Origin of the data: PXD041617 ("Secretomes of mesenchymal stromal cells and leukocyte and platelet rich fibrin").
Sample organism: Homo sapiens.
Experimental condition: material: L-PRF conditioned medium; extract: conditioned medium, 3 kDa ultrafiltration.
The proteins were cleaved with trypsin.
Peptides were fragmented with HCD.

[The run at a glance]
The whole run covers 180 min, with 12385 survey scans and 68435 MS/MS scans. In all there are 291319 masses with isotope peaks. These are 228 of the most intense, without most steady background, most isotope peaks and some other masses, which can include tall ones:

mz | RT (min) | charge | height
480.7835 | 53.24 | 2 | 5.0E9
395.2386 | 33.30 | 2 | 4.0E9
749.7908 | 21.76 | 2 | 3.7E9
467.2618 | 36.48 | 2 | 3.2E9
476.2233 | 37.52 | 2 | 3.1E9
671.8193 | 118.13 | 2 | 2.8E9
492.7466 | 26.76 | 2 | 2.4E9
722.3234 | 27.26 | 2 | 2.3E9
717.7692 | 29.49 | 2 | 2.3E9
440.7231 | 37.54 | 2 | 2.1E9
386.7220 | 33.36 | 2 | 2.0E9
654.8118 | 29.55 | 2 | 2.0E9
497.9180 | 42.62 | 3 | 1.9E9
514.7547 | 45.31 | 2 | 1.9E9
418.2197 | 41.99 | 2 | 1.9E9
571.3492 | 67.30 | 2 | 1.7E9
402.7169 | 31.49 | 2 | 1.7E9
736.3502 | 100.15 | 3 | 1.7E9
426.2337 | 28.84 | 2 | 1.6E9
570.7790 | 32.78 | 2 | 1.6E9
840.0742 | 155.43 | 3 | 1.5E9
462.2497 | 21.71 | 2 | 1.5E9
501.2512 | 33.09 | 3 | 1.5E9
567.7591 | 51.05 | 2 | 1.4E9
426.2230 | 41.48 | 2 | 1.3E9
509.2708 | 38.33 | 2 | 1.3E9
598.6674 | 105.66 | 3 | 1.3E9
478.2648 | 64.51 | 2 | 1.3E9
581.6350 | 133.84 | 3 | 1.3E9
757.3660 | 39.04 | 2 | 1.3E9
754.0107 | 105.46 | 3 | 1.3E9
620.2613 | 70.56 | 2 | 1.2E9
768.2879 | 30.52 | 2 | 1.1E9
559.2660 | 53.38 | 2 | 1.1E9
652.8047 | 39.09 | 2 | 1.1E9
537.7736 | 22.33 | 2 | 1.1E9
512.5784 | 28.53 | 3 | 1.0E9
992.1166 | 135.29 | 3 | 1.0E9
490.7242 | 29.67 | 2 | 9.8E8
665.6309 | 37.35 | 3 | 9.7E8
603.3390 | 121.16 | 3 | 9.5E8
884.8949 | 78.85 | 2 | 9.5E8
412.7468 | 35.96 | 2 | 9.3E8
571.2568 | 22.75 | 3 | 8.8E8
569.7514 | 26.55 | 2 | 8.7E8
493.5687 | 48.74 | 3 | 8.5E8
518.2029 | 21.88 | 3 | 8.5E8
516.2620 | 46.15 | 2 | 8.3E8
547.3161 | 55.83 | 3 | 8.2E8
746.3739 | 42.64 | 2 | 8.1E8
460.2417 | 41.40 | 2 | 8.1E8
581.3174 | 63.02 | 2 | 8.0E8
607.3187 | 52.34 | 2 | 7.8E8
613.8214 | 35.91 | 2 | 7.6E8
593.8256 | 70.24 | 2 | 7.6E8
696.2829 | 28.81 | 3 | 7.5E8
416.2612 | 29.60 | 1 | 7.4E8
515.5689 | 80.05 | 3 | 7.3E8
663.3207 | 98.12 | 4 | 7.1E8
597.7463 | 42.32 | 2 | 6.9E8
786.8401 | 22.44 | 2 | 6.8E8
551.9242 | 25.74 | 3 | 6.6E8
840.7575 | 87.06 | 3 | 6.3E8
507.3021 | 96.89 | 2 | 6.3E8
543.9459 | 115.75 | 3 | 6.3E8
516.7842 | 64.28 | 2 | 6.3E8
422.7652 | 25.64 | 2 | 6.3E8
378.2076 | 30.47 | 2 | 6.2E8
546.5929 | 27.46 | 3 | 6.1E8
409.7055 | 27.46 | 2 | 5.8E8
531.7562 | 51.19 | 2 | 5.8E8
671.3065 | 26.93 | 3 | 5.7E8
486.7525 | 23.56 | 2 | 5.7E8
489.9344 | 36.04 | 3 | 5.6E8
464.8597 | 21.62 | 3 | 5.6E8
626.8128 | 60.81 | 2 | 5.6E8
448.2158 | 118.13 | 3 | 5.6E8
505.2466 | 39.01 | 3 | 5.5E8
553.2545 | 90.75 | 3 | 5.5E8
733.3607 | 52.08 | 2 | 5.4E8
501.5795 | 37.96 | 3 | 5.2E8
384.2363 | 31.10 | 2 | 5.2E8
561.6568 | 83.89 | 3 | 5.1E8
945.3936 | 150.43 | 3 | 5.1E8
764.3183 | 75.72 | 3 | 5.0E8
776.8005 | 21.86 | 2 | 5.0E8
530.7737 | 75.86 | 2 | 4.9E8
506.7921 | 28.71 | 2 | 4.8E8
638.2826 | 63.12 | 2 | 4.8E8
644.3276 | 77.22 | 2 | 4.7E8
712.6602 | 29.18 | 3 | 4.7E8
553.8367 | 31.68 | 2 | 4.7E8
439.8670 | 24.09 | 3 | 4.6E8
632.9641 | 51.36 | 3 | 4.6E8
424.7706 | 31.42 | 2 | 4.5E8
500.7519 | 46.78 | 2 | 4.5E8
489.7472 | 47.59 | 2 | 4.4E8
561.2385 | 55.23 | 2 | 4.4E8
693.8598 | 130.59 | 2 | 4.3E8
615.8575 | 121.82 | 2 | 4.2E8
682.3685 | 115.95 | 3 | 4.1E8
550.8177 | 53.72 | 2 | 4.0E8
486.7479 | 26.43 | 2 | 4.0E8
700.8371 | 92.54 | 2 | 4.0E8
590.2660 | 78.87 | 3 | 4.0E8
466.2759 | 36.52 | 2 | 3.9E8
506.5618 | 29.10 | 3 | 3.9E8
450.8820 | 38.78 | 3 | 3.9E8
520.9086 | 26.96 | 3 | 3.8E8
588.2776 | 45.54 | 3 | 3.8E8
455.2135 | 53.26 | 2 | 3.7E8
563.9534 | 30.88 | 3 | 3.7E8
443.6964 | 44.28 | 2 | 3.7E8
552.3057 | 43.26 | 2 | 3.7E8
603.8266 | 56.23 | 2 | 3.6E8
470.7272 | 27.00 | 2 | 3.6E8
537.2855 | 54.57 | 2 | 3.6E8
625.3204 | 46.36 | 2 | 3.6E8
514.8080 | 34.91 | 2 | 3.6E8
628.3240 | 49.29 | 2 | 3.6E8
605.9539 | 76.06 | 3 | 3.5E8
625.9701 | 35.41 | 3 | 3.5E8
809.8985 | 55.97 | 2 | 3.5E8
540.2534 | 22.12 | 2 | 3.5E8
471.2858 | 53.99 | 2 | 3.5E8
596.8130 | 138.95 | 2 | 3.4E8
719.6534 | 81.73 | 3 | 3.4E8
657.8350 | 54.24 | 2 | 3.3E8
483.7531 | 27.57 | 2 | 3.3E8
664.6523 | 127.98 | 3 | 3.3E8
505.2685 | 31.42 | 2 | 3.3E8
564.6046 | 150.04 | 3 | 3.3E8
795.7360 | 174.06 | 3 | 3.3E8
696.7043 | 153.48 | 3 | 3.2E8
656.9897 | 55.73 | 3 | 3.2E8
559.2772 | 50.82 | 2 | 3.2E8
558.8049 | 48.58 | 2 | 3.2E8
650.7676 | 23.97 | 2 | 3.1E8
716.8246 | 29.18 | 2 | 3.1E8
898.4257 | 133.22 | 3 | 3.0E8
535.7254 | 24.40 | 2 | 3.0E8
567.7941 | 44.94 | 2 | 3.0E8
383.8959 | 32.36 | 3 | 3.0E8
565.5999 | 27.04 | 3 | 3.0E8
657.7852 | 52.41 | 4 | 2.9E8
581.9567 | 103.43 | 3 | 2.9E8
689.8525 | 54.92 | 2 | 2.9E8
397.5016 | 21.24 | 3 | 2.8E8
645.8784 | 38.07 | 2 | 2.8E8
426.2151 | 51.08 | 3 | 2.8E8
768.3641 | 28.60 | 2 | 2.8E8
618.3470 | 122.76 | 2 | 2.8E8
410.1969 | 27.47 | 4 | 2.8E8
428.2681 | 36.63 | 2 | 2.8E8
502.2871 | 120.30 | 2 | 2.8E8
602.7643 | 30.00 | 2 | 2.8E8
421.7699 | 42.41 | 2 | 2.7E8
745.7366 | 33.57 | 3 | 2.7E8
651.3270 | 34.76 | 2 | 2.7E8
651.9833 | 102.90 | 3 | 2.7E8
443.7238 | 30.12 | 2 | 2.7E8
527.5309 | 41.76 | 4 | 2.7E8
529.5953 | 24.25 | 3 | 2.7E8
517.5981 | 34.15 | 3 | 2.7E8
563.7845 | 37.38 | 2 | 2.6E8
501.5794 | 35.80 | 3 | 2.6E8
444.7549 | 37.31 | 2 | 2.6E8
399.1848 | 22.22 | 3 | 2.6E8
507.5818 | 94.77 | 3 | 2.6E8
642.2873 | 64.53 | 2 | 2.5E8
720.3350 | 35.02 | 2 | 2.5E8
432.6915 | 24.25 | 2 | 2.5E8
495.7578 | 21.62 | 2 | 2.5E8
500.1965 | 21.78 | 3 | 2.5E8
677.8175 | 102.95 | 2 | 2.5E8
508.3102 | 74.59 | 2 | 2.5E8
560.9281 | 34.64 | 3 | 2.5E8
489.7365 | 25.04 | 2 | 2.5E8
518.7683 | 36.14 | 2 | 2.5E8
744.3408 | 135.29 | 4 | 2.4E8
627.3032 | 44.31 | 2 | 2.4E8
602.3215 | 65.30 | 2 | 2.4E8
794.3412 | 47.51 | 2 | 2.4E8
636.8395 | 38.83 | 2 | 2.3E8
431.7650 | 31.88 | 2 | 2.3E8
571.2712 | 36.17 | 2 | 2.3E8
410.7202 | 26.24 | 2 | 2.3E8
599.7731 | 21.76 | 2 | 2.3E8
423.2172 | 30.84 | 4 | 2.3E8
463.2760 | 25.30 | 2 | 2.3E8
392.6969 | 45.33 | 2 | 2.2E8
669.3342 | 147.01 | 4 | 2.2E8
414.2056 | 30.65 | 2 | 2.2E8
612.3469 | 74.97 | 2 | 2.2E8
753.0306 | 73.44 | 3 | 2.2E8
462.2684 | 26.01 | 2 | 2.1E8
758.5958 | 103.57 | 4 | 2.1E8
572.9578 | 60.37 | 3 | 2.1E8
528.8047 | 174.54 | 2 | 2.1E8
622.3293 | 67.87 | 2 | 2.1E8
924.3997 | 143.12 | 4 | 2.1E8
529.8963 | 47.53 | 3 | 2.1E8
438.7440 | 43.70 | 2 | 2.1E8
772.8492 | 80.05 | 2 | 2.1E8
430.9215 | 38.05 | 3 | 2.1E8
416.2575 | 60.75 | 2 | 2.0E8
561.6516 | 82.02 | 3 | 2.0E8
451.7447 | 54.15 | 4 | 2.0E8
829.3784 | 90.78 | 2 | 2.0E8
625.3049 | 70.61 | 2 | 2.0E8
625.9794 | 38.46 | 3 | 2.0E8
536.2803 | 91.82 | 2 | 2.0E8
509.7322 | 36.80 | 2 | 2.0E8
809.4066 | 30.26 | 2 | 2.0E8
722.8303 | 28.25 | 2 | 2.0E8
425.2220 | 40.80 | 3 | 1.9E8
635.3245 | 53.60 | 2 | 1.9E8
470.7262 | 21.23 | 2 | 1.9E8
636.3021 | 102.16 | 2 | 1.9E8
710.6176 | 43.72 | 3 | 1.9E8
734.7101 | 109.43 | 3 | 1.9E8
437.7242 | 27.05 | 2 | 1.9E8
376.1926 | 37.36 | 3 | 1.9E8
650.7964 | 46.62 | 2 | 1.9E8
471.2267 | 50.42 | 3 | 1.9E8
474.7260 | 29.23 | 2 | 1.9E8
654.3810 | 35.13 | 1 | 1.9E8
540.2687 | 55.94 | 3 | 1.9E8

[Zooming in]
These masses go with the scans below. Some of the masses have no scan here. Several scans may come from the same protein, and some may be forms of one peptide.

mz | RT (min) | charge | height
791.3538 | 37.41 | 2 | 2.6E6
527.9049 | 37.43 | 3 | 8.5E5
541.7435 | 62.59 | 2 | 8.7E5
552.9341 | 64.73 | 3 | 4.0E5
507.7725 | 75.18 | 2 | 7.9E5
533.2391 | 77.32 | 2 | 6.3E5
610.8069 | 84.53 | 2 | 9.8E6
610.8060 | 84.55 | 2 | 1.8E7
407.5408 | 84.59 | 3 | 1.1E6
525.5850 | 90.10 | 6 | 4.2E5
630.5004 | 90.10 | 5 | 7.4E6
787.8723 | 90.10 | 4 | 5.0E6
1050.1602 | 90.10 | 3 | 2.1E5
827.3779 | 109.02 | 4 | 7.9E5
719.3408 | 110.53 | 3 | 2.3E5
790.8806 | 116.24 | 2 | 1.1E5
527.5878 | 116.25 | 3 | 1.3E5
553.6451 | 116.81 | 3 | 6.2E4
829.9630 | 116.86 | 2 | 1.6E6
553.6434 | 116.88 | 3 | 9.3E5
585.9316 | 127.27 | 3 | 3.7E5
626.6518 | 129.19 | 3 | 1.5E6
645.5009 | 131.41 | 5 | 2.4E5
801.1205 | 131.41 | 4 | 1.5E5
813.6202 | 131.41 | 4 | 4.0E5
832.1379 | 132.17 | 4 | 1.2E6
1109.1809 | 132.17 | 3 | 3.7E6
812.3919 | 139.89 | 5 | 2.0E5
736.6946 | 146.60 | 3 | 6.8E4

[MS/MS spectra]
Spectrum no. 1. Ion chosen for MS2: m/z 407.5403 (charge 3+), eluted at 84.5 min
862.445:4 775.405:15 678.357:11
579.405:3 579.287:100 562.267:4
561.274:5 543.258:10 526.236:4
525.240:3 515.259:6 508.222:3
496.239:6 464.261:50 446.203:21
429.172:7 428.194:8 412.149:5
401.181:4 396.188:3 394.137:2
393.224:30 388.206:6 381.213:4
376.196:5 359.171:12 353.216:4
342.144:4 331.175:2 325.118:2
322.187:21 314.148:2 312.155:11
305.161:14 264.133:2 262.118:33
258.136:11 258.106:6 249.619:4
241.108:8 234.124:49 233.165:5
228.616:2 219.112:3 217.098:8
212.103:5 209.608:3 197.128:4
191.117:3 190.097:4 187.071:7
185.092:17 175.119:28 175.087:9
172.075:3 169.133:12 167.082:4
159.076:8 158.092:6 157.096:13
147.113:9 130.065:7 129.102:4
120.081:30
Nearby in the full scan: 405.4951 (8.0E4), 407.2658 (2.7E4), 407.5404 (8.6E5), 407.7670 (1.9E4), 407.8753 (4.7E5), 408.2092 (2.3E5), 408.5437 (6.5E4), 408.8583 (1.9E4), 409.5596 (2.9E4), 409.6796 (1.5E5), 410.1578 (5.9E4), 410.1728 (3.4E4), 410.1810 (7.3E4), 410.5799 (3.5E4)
Ranked matches:
1. NFPSPVDAAFR (confident)
From: Hemopexin (HPX, P02790)
Annotated peaks: Imm-F at 120.081; internal PS-CO at 157.096; y1-NH3 at 158.092; internal DA-CO at 159.076; internal PS-H2O at 167.082; internal PV-CO at 169.133; y1 at 175.119; internal PS at 185.092; internal DA at 187.071; internal AF-CO at 191.117; internal PV at 197.128; internal AF at 219.112; a2 at 234.124; internal DAA at 258.106; b2 at 262.118; y2-NH3 at 305.161; internal PVD at 312.155; y2 at 322.187; a3 at 331.175; b3-NH3 at 342.144; b3 at 359.171; y3-NH3 at 376.196; internal PSPV at 381.213; y7 2+ at 388.206; y3 at 393.224; b4-H2O at 428.194; b4-NH3 at 429.172; b4 at 446.203; y4 at 464.261; internal PSPVD at 496.239; a5 at 515.259; b5-H2O at 525.240; b5 at 543.258; y5-H2O at 561.274; y5 at 579.287; y6 at 678.357; y7 at 775.405; y8 at 862.445

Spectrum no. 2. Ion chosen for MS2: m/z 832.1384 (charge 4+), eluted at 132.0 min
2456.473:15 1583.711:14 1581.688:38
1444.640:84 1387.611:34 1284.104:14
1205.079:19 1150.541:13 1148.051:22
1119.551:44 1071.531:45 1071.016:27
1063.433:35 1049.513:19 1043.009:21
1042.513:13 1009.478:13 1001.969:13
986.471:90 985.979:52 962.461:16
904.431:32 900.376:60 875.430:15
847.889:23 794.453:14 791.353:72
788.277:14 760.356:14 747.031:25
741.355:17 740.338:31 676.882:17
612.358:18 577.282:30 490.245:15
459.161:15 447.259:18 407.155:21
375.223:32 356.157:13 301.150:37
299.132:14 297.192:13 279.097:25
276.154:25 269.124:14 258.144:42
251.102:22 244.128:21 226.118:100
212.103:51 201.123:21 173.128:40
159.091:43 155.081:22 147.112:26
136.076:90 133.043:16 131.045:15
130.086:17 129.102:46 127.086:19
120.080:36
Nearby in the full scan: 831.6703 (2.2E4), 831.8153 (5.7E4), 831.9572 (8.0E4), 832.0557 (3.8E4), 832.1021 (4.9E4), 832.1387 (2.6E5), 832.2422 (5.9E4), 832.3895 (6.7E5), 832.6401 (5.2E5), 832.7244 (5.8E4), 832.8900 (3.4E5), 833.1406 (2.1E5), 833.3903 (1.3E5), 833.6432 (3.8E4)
Ranked matches:
1. (+43.01)-SLGPNSC(+57.02)SANGPGLYLIHGPNLYC(+57.02)YSDVEK (probable)
From: Hemopexin (HPX, P02790)
Annotated peaks: internal GP-CO at 127.086; y1-H2O at 129.102; y1-NH3 at 130.086; b1 at 131.045; Imm-C(cam) at 133.043; Imm-Y at 136.076; y1 at 147.112; internal GP at 155.081; internal PN at 212.103; b2-H2O at 226.118; b2 at 244.128; internal YS at 251.102; y2-H2O at 258.144; internal GPN at 269.124; y2 at 276.154; internal PNS at 299.132; b3 at 301.150; internal GPNS at 356.157; y3 at 375.223; internal GLYL at 447.259; internal PNSC(+57.02) at 459.161; y4 at 490.245; y5 at 577.282; y6 at 740.338; y13 2+ at 791.353; y14 2+ at 847.889; y7 at 900.376; y15 2+ at 904.431; y16 2+ at 985.979; b20-H2O 2+ at 1009.478; y17 2+ at 1042.513; y17 2+ 13C at 1043.009; y8 at 1063.433; y18 2+ at 1071.016; y19 2+ at 1119.551; y20 2+ at 1148.051; y21 2+ at 1205.079; y23 2+ at 1284.104; y11 at 1387.611; y12 at 1444.640; y13 at 1581.688

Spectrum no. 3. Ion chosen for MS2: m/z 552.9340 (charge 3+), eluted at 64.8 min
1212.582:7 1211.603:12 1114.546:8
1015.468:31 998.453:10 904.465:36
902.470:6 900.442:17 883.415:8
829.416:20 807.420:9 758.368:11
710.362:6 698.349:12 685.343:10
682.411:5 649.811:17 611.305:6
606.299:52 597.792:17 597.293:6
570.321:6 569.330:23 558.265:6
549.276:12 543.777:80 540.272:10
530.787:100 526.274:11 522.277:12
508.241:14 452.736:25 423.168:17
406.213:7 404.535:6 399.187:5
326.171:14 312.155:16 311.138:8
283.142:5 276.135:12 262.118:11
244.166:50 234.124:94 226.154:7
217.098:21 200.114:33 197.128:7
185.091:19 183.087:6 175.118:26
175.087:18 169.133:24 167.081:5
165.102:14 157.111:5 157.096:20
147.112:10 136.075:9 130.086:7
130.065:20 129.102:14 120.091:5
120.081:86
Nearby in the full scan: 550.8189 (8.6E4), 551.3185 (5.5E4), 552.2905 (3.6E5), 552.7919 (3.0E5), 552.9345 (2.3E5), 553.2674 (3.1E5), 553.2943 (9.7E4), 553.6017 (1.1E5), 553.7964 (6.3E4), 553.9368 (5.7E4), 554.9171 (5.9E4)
Compared with scan 1, this peptide measures about 436.18 Da heavier. Shared peaks include scan 1's b2. Moved by the same mass: that scan's y1 to 611.305 (y5 here), y2 to 758.368 (y6 here), y3 to 829.416 (y7 here), y4 to 900.442 (y8 here), y5 to 1015.468 (y9 here).
Ranked matches:
1. NFPSPVDAAFRQGHN (confident)
From: Hemopexin (HPX, P02790)
Annotated peaks: Imm-F at 120.081; a2 at 234.124; b2 at 262.118; internal PVD at 312.155; internal SPVD at 399.187; y9 2+ at 508.241; y11-H2O 2+ at 597.293; y11-NH3 2+ at 597.792; y11 2+ at 606.299; y5 at 611.305; y12 2+ at 649.811; b13-H2O 2+ at 685.343; y13 2+ at 698.349; y6 at 758.368; y7 at 829.416; y8-NH3 at 883.415; y8 at 900.442; y9-NH3 at 998.453; y9 at 1015.468; y10 at 1114.546; y11 at 1211.603

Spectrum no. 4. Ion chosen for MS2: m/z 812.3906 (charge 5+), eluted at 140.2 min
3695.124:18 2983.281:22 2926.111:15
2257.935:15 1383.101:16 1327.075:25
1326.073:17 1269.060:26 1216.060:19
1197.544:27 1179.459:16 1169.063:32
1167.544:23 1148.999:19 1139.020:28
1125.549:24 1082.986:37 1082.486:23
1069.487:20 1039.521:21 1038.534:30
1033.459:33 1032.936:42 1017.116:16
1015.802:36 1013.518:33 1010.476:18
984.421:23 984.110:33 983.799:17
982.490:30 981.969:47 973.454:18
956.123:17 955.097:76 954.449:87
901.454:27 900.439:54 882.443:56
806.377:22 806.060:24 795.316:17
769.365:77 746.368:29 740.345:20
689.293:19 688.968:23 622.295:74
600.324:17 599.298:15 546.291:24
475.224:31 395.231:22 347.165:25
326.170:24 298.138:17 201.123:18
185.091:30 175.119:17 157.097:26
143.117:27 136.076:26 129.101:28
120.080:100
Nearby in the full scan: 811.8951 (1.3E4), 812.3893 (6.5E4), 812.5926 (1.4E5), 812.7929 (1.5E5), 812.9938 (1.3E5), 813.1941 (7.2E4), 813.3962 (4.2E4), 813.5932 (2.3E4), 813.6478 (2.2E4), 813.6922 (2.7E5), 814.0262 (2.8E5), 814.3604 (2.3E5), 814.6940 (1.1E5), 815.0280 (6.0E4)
Ranked matches:
1. LLQDEFPGIPSPLDAAVEC(+57.02)HRGEC(+57.02)QAEGVLFFQGDR (probable)
From: Hemopexin (HPX, P02790)
Annotated peaks: Imm-F at 120.080; y1 at 175.119; internal PLD at 326.170; y3 at 347.165; y4 at 475.224; b5 at 599.298; y5 at 622.295; b6 at 746.368; y6 at 769.365; y7 at 882.443; b8 at 900.439; y25 3+ at 954.449; b9 at 1013.518; y27 3+ at 1015.802; y9 at 1038.534; y19-H2O 2+ at 1139.020; y20 2+ at 1197.544; y23 2+ at 1326.073

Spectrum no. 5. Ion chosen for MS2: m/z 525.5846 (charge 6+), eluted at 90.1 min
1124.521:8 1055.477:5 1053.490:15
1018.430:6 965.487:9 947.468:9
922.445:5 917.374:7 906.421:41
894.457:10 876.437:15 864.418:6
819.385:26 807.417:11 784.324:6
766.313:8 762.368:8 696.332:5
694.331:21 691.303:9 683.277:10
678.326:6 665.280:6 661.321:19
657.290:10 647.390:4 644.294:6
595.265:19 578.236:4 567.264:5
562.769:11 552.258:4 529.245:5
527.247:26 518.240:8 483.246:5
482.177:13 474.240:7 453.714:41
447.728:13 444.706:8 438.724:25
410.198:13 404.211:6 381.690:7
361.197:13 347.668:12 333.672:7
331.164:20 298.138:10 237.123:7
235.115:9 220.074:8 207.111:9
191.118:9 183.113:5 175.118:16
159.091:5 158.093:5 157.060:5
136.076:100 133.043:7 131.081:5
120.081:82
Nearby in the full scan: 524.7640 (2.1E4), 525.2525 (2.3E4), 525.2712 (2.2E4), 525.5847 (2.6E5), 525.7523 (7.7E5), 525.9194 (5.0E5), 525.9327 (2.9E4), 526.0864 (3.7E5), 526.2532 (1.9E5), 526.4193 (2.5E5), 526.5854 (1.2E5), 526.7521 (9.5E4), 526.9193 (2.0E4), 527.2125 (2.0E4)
Ranked matches:
1. C(+57.02)SPHLVLSALTSDNHGATYAFSGTHYWR (confident)
From: Hemopexin (HPX, P02790)
Annotated peaks: Imm-F at 120.081; a1 at 133.043; Imm-Y at 136.076; y1-NH3 at 158.093; Imm-W at 159.091; y1 at 175.118; a2 at 220.074; b5 2+ at 298.138; y4 2+ at 331.164; b6 2+ at 347.668; y2 at 361.197; y5 2+ at 381.690; b7 2+ at 404.211; y6 2+ at 410.198; b8-H2O 2+ at 438.724; y7-H2O 2+ at 444.706; b8 2+ at 447.728; y7 2+ at 453.714; b9-H2O 2+ at 474.240; b4 at 482.177; b9 2+ at 483.246; y8-H2O 2+ at 518.240; y8 2+ at 527.247; y9 2+ at 562.769; b5 at 595.265; y10 2+ at 644.294; internal PHLVLS at 647.390; y17 3+ at 657.290; y4 at 661.321; b6 at 694.331; y5 at 762.368; b7 at 807.417; y6 at 819.385; b8-H2O at 876.437; b8 at 894.457; y7 at 906.421; b18-H2O 2+ at 922.445; b9-H2O at 947.468; b9 at 965.487; y8 at 1053.490; y9 at 1124.521

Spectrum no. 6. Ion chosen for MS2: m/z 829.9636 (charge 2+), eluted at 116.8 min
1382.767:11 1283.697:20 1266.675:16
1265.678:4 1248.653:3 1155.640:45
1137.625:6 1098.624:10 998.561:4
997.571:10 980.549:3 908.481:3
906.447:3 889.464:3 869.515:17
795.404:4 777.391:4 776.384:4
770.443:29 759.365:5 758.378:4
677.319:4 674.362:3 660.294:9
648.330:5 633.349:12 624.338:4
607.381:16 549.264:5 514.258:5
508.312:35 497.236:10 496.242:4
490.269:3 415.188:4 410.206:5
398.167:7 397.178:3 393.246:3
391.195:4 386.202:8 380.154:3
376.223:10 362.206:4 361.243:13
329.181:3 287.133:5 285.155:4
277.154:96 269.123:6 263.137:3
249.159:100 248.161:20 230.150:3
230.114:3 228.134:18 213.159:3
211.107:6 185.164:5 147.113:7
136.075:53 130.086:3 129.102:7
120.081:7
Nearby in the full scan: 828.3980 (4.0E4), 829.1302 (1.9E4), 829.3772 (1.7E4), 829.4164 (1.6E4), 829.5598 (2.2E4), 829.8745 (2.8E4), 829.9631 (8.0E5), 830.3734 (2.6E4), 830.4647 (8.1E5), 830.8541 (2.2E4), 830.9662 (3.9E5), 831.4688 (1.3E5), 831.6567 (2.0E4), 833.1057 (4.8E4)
Ranked matches:
1. YLVQGTQVYVFLTK (confident)
From: Hemopexin (HPX, P02790)
Annotated peaks: Imm-F at 120.081; y1-H2O at 129.102; y1-NH3 at 130.086; Imm-Y at 136.075; y1 at 147.113; internal LV-CO at 185.164; internal LV at 213.159; internal VQ at 228.134; internal TQ at 230.114; y2-H2O at 230.150; y2 at 248.161; a2 at 249.159; internal VY at 263.137; internal QGT-H2O at 269.123; b2 at 277.154; internal VQG at 285.155; internal QGT at 287.133; internal TQV at 329.181; y3 at 361.243; internal VYV at 362.206; b3 at 376.223; internal VQGT at 386.202; internal QVY at 391.195; internal YVF at 410.206; internal QVYV at 490.269; y4 at 508.312; y5 at 607.381; y11-H2O 2+ at 633.349; y6 at 770.443; y7 at 869.515; y8-NH3 at 980.549; y8 at 997.571; y9 at 1098.624; y10-H2O at 1137.625; y10 at 1155.640; y11-H2O at 1265.678; y11-NH3 at 1266.675; y11 at 1283.697; y12 at 1382.767

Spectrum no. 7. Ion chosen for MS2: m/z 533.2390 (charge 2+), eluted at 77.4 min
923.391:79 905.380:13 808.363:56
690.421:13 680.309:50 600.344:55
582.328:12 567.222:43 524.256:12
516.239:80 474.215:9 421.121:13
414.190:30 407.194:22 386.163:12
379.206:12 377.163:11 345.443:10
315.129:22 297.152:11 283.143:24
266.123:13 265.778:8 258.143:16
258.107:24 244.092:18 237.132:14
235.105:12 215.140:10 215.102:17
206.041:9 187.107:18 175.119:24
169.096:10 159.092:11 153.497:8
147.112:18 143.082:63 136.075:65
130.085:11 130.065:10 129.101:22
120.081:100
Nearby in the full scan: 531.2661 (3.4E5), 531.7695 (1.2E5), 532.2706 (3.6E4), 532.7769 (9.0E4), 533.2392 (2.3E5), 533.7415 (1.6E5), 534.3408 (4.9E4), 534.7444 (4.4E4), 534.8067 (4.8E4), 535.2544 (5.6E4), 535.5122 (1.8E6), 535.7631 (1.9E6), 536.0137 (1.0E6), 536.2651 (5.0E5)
Ranked matches:
1. (+43.01)-VDGALC(+57.02)MEK (probable)
From: Hemopexin (HPX, P02790)
Annotated peaks: y1-H2O at 129.101; y1-NH3 at 130.085; b1 at 143.082; y1 at 147.112; internal DGA at 244.092; b2 at 258.107; y2-H2O at 258.143; b3 at 315.129; b4 at 386.163; y3 at 407.194; internal C(+57.02)ME at 421.121; y4 at 567.222; y5 at 680.309; y7 at 808.363; y8-H2O at 905.380; y8 at 923.391

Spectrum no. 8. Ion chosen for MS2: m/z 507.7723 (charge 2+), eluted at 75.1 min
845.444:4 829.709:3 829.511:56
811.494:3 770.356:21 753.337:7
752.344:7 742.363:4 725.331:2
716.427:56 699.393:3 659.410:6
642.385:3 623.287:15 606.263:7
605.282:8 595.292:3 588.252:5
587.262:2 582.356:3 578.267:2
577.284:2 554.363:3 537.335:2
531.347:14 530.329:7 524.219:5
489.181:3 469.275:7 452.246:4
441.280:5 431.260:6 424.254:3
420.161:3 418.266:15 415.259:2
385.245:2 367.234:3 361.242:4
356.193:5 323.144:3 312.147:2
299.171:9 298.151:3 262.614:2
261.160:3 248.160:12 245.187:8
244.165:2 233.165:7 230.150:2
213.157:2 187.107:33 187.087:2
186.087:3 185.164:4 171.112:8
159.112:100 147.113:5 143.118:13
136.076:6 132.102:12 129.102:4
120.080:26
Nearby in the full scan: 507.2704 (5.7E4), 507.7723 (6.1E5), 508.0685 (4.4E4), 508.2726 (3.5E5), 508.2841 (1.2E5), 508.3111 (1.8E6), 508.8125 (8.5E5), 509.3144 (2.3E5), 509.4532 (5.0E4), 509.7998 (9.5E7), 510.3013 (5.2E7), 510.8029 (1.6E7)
Ranked matches:
1. QGHNSVFLI (confident)
From: Hemopexin (HPX, P02790)
Annotated peaks: Imm-F at 120.080; y1 at 132.102; b2 at 186.087; y2 at 245.187; b5 2+ at 262.614; b6 2+ at 312.147; b3 at 323.144; b4-NH3 at 420.161; b5 at 524.219; a6 at 595.292; b6-H2O at 605.282; b6-NH3 at 606.263; b6 at 623.287; a7 at 742.363; b7-H2O at 752.344; b7 at 770.356

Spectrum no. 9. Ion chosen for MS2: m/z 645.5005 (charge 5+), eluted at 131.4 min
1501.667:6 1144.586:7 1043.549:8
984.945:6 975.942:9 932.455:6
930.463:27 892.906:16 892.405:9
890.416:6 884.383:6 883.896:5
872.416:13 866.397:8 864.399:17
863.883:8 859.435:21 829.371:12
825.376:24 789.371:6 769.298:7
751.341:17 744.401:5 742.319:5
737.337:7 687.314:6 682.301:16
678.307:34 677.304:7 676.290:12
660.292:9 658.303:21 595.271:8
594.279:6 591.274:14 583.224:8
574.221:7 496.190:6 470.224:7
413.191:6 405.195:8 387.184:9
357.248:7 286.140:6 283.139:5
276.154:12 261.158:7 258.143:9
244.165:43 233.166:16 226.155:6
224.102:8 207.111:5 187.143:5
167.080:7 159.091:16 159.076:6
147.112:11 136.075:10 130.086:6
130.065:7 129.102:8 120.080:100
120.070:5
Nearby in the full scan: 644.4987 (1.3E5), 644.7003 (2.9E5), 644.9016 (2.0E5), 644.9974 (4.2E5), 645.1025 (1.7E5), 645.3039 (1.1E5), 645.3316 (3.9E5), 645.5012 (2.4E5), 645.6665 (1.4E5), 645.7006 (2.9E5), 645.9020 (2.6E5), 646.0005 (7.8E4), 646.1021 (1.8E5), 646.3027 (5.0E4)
Ranked matches: no reliable match

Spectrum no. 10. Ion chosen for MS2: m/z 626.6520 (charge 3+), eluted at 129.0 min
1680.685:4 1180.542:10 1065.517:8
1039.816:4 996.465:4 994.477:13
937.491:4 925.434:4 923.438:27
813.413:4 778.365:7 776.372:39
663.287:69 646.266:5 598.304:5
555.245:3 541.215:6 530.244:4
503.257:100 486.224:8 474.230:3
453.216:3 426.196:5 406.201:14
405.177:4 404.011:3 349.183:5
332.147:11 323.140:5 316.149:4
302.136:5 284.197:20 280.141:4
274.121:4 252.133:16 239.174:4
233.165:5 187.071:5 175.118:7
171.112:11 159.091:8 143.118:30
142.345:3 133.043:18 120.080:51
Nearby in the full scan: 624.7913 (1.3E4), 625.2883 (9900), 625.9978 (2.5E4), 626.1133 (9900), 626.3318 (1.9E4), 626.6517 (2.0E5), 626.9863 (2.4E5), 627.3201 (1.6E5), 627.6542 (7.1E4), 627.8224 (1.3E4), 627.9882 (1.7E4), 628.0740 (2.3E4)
Ranked matches:
1. GIILDSVDAAFIC(+57.02)PGSSR (confident)
From: Hemopexin (HPX, P02790)
Annotated peaks: Imm-F at 120.080; Imm-C(cam) at 133.043; a2 at 143.118; b2 at 171.112; y1 at 175.118; internal DA at 187.071; y5 2+ at 252.133; internal IC(+57.02) at 274.121; b3 at 284.197; internal DSV at 302.136; internal LDS at 316.149; y6-H2O 2+ at 323.140; y6 2+ at 332.147; y3 at 349.183; internal DAAF at 405.177; y4 at 406.201; y8-H2O 2+ at 453.216; y5 at 503.257; y6-NH3 at 646.266; y6 at 663.287; y7 at 776.372; y8 at 923.438; b10-H2O at 937.491; y9 at 994.477; y10 at 1065.517; y11 at 1180.542

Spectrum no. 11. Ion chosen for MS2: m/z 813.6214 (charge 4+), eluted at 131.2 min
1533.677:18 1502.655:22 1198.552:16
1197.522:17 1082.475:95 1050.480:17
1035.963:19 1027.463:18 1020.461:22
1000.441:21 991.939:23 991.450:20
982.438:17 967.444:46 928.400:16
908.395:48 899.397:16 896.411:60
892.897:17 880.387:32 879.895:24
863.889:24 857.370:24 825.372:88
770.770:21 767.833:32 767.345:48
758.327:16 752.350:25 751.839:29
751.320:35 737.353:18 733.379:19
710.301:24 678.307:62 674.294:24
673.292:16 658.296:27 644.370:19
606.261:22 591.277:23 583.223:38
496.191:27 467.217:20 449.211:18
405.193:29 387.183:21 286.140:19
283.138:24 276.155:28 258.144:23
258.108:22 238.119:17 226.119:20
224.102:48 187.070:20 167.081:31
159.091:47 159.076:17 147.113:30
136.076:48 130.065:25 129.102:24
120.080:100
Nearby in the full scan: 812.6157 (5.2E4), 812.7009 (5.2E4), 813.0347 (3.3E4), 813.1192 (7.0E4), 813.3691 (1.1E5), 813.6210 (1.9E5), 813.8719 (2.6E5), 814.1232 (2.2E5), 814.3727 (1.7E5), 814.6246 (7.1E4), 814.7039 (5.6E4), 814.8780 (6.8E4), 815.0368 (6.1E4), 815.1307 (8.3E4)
Ranked matches:
1. DGWHSWPIAHQW(+31.99)PQGPSAVDAAFSWEEK (likely)
2. DGWHSW(+31.99)PIAHQWPQGPSAVDAAFSWEEK (unlikely)
The peaks do not settle the modification site.
From: Hemopexin (HPX, P02790)
Annotated peaks for the leading candidate: Imm-F at 120.080; y1-H2O at 129.102; y1 at 147.113; internal SA at 159.076; Imm-W at 159.091; internal DA at 187.070; internal PQ at 226.119; internal DAA at 258.108; y2-H2O at 258.144; y2 at 276.155; internal PQG at 283.138; internal AVD at 286.140; y3-H2O at 387.183; y3 at 405.193; b4 at 496.191; b5 at 583.223; y4 at 591.277; b11 2+ at 658.296; y5 at 678.307; b12-H2O 2+ at 758.327; b12 2+ at 767.345; y6 at 825.372; b14 2+ at 879.895; y7 at 896.411; b15-H2O 2+ at 899.397; b15 2+ at 908.395; y8 at 967.444; b17-H2O 2+ at 991.450; b17-NH3 2+ at 991.939; b17 2+ at 1000.441; b18-NH3 2+ at 1027.463; b18 2+ at 1035.963; b9 at 1050.480; y9 at 1082.475; b12 at 1533.677

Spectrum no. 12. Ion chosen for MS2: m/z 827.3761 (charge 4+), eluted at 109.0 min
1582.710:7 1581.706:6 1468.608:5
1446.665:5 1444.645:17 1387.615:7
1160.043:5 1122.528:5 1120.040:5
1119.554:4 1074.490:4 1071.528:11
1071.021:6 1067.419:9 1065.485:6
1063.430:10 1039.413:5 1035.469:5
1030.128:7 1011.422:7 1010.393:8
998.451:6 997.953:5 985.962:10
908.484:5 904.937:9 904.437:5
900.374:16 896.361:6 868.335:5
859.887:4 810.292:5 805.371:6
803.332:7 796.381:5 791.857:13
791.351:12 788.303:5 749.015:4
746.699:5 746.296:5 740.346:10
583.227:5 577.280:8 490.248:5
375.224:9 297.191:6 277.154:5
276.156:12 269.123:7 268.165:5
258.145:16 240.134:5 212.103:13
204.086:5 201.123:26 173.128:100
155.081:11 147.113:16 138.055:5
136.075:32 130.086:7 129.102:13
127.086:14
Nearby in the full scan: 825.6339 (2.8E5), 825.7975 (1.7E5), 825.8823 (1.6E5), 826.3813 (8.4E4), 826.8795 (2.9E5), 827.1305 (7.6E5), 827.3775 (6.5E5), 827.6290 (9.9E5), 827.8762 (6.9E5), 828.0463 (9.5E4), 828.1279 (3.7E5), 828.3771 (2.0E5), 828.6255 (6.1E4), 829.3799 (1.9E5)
Ranked matches: unknown

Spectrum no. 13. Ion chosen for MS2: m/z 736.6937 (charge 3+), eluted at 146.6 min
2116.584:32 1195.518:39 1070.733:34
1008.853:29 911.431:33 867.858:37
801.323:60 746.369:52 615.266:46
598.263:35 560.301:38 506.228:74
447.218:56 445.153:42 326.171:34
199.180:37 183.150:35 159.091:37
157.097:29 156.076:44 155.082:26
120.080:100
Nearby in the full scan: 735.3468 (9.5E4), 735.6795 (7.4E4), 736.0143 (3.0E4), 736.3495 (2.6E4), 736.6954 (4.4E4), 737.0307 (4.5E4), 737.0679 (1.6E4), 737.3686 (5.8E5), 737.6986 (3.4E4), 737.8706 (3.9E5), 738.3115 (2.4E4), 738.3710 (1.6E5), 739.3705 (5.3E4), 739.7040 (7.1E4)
Ranked matches:
1. LLQDEFPGIPSPLDAAVEC(+57.02)H (probable)
From: Hemopexin (HPX, P02790)
Annotated peaks: Imm-F at 120.080; internal PG at 155.082; y1 at 156.076; a2 at 199.180; internal PLD at 326.171; y3 at 445.153; y9 2+ at 506.228; y11 2+ at 598.263; y5 at 615.266; b6 at 746.369; y7 at 801.323; y11 at 1195.518

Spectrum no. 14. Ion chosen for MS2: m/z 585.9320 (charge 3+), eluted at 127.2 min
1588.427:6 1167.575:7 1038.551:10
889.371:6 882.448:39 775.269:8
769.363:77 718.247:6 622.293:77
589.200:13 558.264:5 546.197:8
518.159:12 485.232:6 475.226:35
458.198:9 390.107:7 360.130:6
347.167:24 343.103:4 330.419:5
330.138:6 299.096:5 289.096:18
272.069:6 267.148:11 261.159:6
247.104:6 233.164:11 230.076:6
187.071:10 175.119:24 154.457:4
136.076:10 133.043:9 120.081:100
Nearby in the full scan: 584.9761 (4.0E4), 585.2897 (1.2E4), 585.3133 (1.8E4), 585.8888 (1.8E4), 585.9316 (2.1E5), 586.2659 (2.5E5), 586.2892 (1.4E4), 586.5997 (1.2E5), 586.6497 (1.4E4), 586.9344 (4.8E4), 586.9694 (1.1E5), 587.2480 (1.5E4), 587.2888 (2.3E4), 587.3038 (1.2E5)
Against scan 4, this peptide measures about 2302.14 Da lighter. Shared peaks include that scan's y1, y3, y4, y5, y6, y7 and y9.
Ranked matches:
1. (+43.01)-GEC(+57.02)QAEGVLFFQGDR (probable)
From: Hemopexin (HPX, P02790)
Annotated peaks: Imm-F at 120.081; Imm-C(cam) at 133.043; y1 at 175.119; internal EG at 187.071; b2 at 230.076; internal LF-CO at 233.164; internal LF at 261.159; internal C(+57.02)Q at 289.096; y3-NH3 at 330.138; y3 at 347.167; b3 at 390.107; y4-NH3 at 458.198; y4 at 475.226; b4 at 518.159; b5 at 589.200; y5 at 622.293; b6 at 718.247; y6 at 769.363; b7 at 775.269; y7 at 882.448; y9 at 1038.551; y10 at 1167.575

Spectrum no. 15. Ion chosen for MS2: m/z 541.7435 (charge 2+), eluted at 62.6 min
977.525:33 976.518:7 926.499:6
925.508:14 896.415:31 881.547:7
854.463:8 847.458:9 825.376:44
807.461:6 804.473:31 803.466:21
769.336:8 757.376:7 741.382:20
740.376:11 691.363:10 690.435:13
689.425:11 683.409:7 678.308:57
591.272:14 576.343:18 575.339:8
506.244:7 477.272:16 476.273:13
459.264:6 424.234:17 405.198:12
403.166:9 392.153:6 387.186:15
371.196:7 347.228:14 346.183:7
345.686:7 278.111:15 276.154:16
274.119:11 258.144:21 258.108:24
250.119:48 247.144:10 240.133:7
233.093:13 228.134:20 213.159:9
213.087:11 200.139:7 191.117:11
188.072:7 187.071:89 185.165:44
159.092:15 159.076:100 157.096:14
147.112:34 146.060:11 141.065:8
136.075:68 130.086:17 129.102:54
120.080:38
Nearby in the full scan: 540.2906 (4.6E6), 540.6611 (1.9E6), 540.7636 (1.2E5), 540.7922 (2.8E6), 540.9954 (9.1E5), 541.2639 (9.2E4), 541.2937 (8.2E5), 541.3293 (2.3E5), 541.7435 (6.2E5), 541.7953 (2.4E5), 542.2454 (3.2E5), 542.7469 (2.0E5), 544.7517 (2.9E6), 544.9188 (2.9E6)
Ranked matches:
1. DAAFSWEEK (confident)
From: Hemopexin (HPX, P02790)
Annotated peaks: Imm-F at 120.080; y1-H2O at 129.102; y1-NH3 at 130.086; y1 at 147.112; a2 at 159.076; Imm-W at 159.092; b2 at 187.071; b3 at 258.108; y2-H2O at 258.144; internal SW at 274.119; y2 at 276.154; y3-H2O at 387.186; y3 at 405.198; y4 at 591.272; y5 at 678.308; y6 at 825.376; y7 at 896.415

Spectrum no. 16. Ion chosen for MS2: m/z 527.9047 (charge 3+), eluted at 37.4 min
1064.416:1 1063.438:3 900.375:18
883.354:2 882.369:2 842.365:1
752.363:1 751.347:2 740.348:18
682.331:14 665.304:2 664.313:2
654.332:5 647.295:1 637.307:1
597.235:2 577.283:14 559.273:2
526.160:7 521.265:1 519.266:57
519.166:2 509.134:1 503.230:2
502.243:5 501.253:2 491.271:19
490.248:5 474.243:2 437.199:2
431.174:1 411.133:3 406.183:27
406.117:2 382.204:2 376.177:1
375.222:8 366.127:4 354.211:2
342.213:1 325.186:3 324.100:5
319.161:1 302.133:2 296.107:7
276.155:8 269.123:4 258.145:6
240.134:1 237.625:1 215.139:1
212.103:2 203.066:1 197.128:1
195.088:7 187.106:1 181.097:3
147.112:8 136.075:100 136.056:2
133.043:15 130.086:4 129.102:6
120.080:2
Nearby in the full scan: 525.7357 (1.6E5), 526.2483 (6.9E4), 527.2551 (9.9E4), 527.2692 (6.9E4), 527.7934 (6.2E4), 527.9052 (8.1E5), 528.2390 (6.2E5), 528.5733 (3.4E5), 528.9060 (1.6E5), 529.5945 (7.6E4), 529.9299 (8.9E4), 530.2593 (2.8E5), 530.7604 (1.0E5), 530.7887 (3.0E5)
Compared with scan 2, this peptide measures about 1743.83 Da lighter. Recurring here: that scan's y1, y2, y3, y4, y5, y6, y7 and y8.
Ranked matches:
1. HGPNLYC(+57.02)YSDVEK (confident)
From: Hemopexin (HPX, P02790)
Annotated peaks: y1-H2O at 129.102; y1-NH3 at 130.086; Imm-C(cam) at 133.043; Imm-Y at 136.075; y1 at 147.112; b2 at 195.088; internal SD at 203.066; internal PN at 212.103; y2-H2O at 258.145; internal GPN at 269.123; y2 at 276.155; internal YC(+57.02)-CO at 296.107; internal SDV at 302.133; internal YC(+57.02) at 324.100; internal PNL at 325.186; internal YSD at 366.127; y3 at 375.222; b4 at 406.183; internal C(+57.02)YS at 411.133; internal SDVE at 431.174; y4 at 490.248; a5 at 491.271; b5-H2O at 501.253; b5-NH3 at 502.243; b5 at 519.266; internal C(+57.02)YSD at 526.160; y5-H2O at 559.273; y5 at 577.283; a6 at 654.332; b6-H2O at 664.313; b6-NH3 at 665.304; b6 at 682.331; y6 at 740.348; b7 at 842.365; y7-H2O at 882.369; y7-NH3 at 883.354; y7 at 900.375; y8 at 1063.438

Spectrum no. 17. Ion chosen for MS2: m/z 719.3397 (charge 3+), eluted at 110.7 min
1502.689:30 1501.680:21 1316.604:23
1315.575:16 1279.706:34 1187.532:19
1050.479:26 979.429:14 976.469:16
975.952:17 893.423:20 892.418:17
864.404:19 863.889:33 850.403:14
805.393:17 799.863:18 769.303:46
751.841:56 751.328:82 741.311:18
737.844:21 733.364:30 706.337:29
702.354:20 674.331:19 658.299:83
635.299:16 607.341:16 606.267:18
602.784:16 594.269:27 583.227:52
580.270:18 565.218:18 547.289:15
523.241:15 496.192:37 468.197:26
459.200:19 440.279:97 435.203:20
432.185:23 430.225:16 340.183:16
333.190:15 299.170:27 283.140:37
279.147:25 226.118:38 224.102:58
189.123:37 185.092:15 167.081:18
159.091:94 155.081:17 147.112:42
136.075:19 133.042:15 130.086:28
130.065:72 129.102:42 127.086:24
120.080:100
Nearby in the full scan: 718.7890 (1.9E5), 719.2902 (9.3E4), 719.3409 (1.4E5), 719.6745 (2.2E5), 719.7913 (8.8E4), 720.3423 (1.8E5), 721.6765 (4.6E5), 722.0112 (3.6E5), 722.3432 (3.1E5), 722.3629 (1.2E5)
Ranked matches:
1. DGWHSWPIAHQWPQGPSAV (confident)
From: Hemopexin (HPX, P02790)
Annotated peaks: Imm-W at 159.091; y2 at 189.123; internal PQG at 283.140; y5 at 430.225; a4 at 468.197; b4 at 496.192; internal AHQW at 523.241; b5-H2O at 565.218; b5 at 583.227; b10 2+ at 594.269; b11 2+ at 658.299; a6 at 741.311; b12 2+ at 751.328; b6 at 769.303; b13 2+ at 799.863; b14 2+ at 863.889; b15 2+ at 892.418; b17-NH3 2+ at 975.952; b8 at 979.429; b9 at 1050.479; b10 at 1187.532; b11 at 1315.575; b12 at 1501.680; b12 13C at 1502.689

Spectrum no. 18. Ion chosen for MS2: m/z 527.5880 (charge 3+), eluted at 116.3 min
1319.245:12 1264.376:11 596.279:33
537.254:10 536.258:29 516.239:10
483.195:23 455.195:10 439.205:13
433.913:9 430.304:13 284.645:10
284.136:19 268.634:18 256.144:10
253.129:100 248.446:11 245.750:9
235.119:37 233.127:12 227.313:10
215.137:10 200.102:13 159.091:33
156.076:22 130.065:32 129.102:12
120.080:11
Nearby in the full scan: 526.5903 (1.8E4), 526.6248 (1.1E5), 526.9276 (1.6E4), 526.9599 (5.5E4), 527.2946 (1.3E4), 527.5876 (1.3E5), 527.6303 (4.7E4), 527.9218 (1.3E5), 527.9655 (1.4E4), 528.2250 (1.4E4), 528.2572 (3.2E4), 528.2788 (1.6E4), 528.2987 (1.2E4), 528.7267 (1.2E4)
Ranked matches:
1. SGAQATWTELPWPH (probable)
From: Hemopexin (HPX, P02790)
Annotated peaks: y1 at 156.076; Imm-W at 159.091; internal AQ at 200.102; y2-H2O at 235.119; y2 at 253.129; internal PW-CO at 256.144; y4 2+ at 268.634; internal PW at 284.136; y3 at 439.205; b6 at 516.239; y4 at 536.258

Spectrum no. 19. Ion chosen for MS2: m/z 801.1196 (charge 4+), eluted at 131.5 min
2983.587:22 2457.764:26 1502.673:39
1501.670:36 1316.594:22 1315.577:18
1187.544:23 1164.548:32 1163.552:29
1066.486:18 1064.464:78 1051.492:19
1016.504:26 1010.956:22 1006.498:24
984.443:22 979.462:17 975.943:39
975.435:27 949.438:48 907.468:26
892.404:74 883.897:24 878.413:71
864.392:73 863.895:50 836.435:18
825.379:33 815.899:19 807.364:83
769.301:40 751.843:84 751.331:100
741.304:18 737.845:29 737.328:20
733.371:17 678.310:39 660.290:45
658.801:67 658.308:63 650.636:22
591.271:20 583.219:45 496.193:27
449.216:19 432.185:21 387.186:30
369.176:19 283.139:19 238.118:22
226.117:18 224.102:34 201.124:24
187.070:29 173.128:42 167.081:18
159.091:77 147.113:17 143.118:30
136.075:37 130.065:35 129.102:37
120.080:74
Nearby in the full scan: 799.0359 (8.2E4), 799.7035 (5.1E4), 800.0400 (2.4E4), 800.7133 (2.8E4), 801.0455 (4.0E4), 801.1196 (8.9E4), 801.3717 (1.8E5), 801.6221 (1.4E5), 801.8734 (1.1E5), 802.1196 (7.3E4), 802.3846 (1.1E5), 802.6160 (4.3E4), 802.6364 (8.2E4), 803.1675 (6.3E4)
Ranked matches: none found

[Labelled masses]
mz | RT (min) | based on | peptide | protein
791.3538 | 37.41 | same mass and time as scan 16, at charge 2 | HGPNLYC(+57.02)YSDVEK | HPX
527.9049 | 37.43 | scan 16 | HGPNLYC(+57.02)YSDVEK | HPX
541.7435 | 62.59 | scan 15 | DAAFSWEEK | HPX
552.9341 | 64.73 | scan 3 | NFPSPVDAAFRQGHN | HPX
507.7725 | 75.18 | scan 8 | QGHNSVFLI | HPX
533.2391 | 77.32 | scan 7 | (+43.01)-VDGALC(+57.02)MEK | HPX
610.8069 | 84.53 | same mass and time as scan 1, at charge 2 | NFPSPVDAAFR | HPX
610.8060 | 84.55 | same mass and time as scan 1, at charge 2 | NFPSPVDAAFR | HPX
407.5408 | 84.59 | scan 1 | NFPSPVDAAFR | HPX
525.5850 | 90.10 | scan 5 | C(+57.02)SPHLVLSALTSDNHGATYAFSGTHYWR | HPX
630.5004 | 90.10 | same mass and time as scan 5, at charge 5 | C(+57.02)SPHLVLSALTSDNHGATYAFSGTHYWR | HPX
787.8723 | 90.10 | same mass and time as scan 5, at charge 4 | C(+57.02)SPHLVLSALTSDNHGATYAFSGTHYWR | HPX
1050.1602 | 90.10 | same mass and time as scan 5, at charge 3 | C(+57.02)SPHLVLSALTSDNHGATYAFSGTHYWR | HPX
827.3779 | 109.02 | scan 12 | no label | -
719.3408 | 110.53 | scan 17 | DGWHSWPIAHQWPQGPSAV | HPX
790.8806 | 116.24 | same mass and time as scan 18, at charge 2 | SGAQATWTELPWPH | HPX
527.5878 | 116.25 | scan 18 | SGAQATWTELPWPH | HPX
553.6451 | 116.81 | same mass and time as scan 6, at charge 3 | YLVQGTQVYVFLTK | HPX
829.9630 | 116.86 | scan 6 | YLVQGTQVYVFLTK | HPX
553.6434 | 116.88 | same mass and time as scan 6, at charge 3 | YLVQGTQVYVFLTK | HPX
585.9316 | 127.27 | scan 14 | (+43.01)-GEC(+57.02)QAEGVLFFQGDR | HPX
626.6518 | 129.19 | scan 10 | GIILDSVDAAFIC(+57.02)PGSSR | HPX
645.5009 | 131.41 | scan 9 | no label | -
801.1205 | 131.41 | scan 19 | no label | -
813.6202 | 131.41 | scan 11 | DGWHSWPIAHQW(+31.99)PQGPSAVDAAFSWEEK (site uncertain) | HPX
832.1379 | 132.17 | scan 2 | (+43.01)-SLGPNSC(+57.02)SANGPGLYLIHGPNLYC(+57.02)YSDVEK | HPX
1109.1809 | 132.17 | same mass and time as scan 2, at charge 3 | (+43.01)-SLGPNSC(+57.02)SANGPGLYLIHGPNLYC(+57.02)YSDVEK | HPX
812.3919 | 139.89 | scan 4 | LLQDEFPGIPSPLDAAVEC(+57.02)HRGEC(+57.02)QAEGVLFFQGDR | HPX
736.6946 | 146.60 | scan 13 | LLQDEFPGIPSPLDAAVEC(+57.02)H | HPX

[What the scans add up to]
- Scans 1, 2, 3, 4, 5, 6, 7, 8, 10, 11, 13, 14, 15, 16, 17 and 18: 16 peptides of Hemopexin (HPX, P02790). These scans cover residues 92-111, 131-166, 257-284, 290-317, 319-332, 354-371, 387-400 and 403-441 of its 462 residues.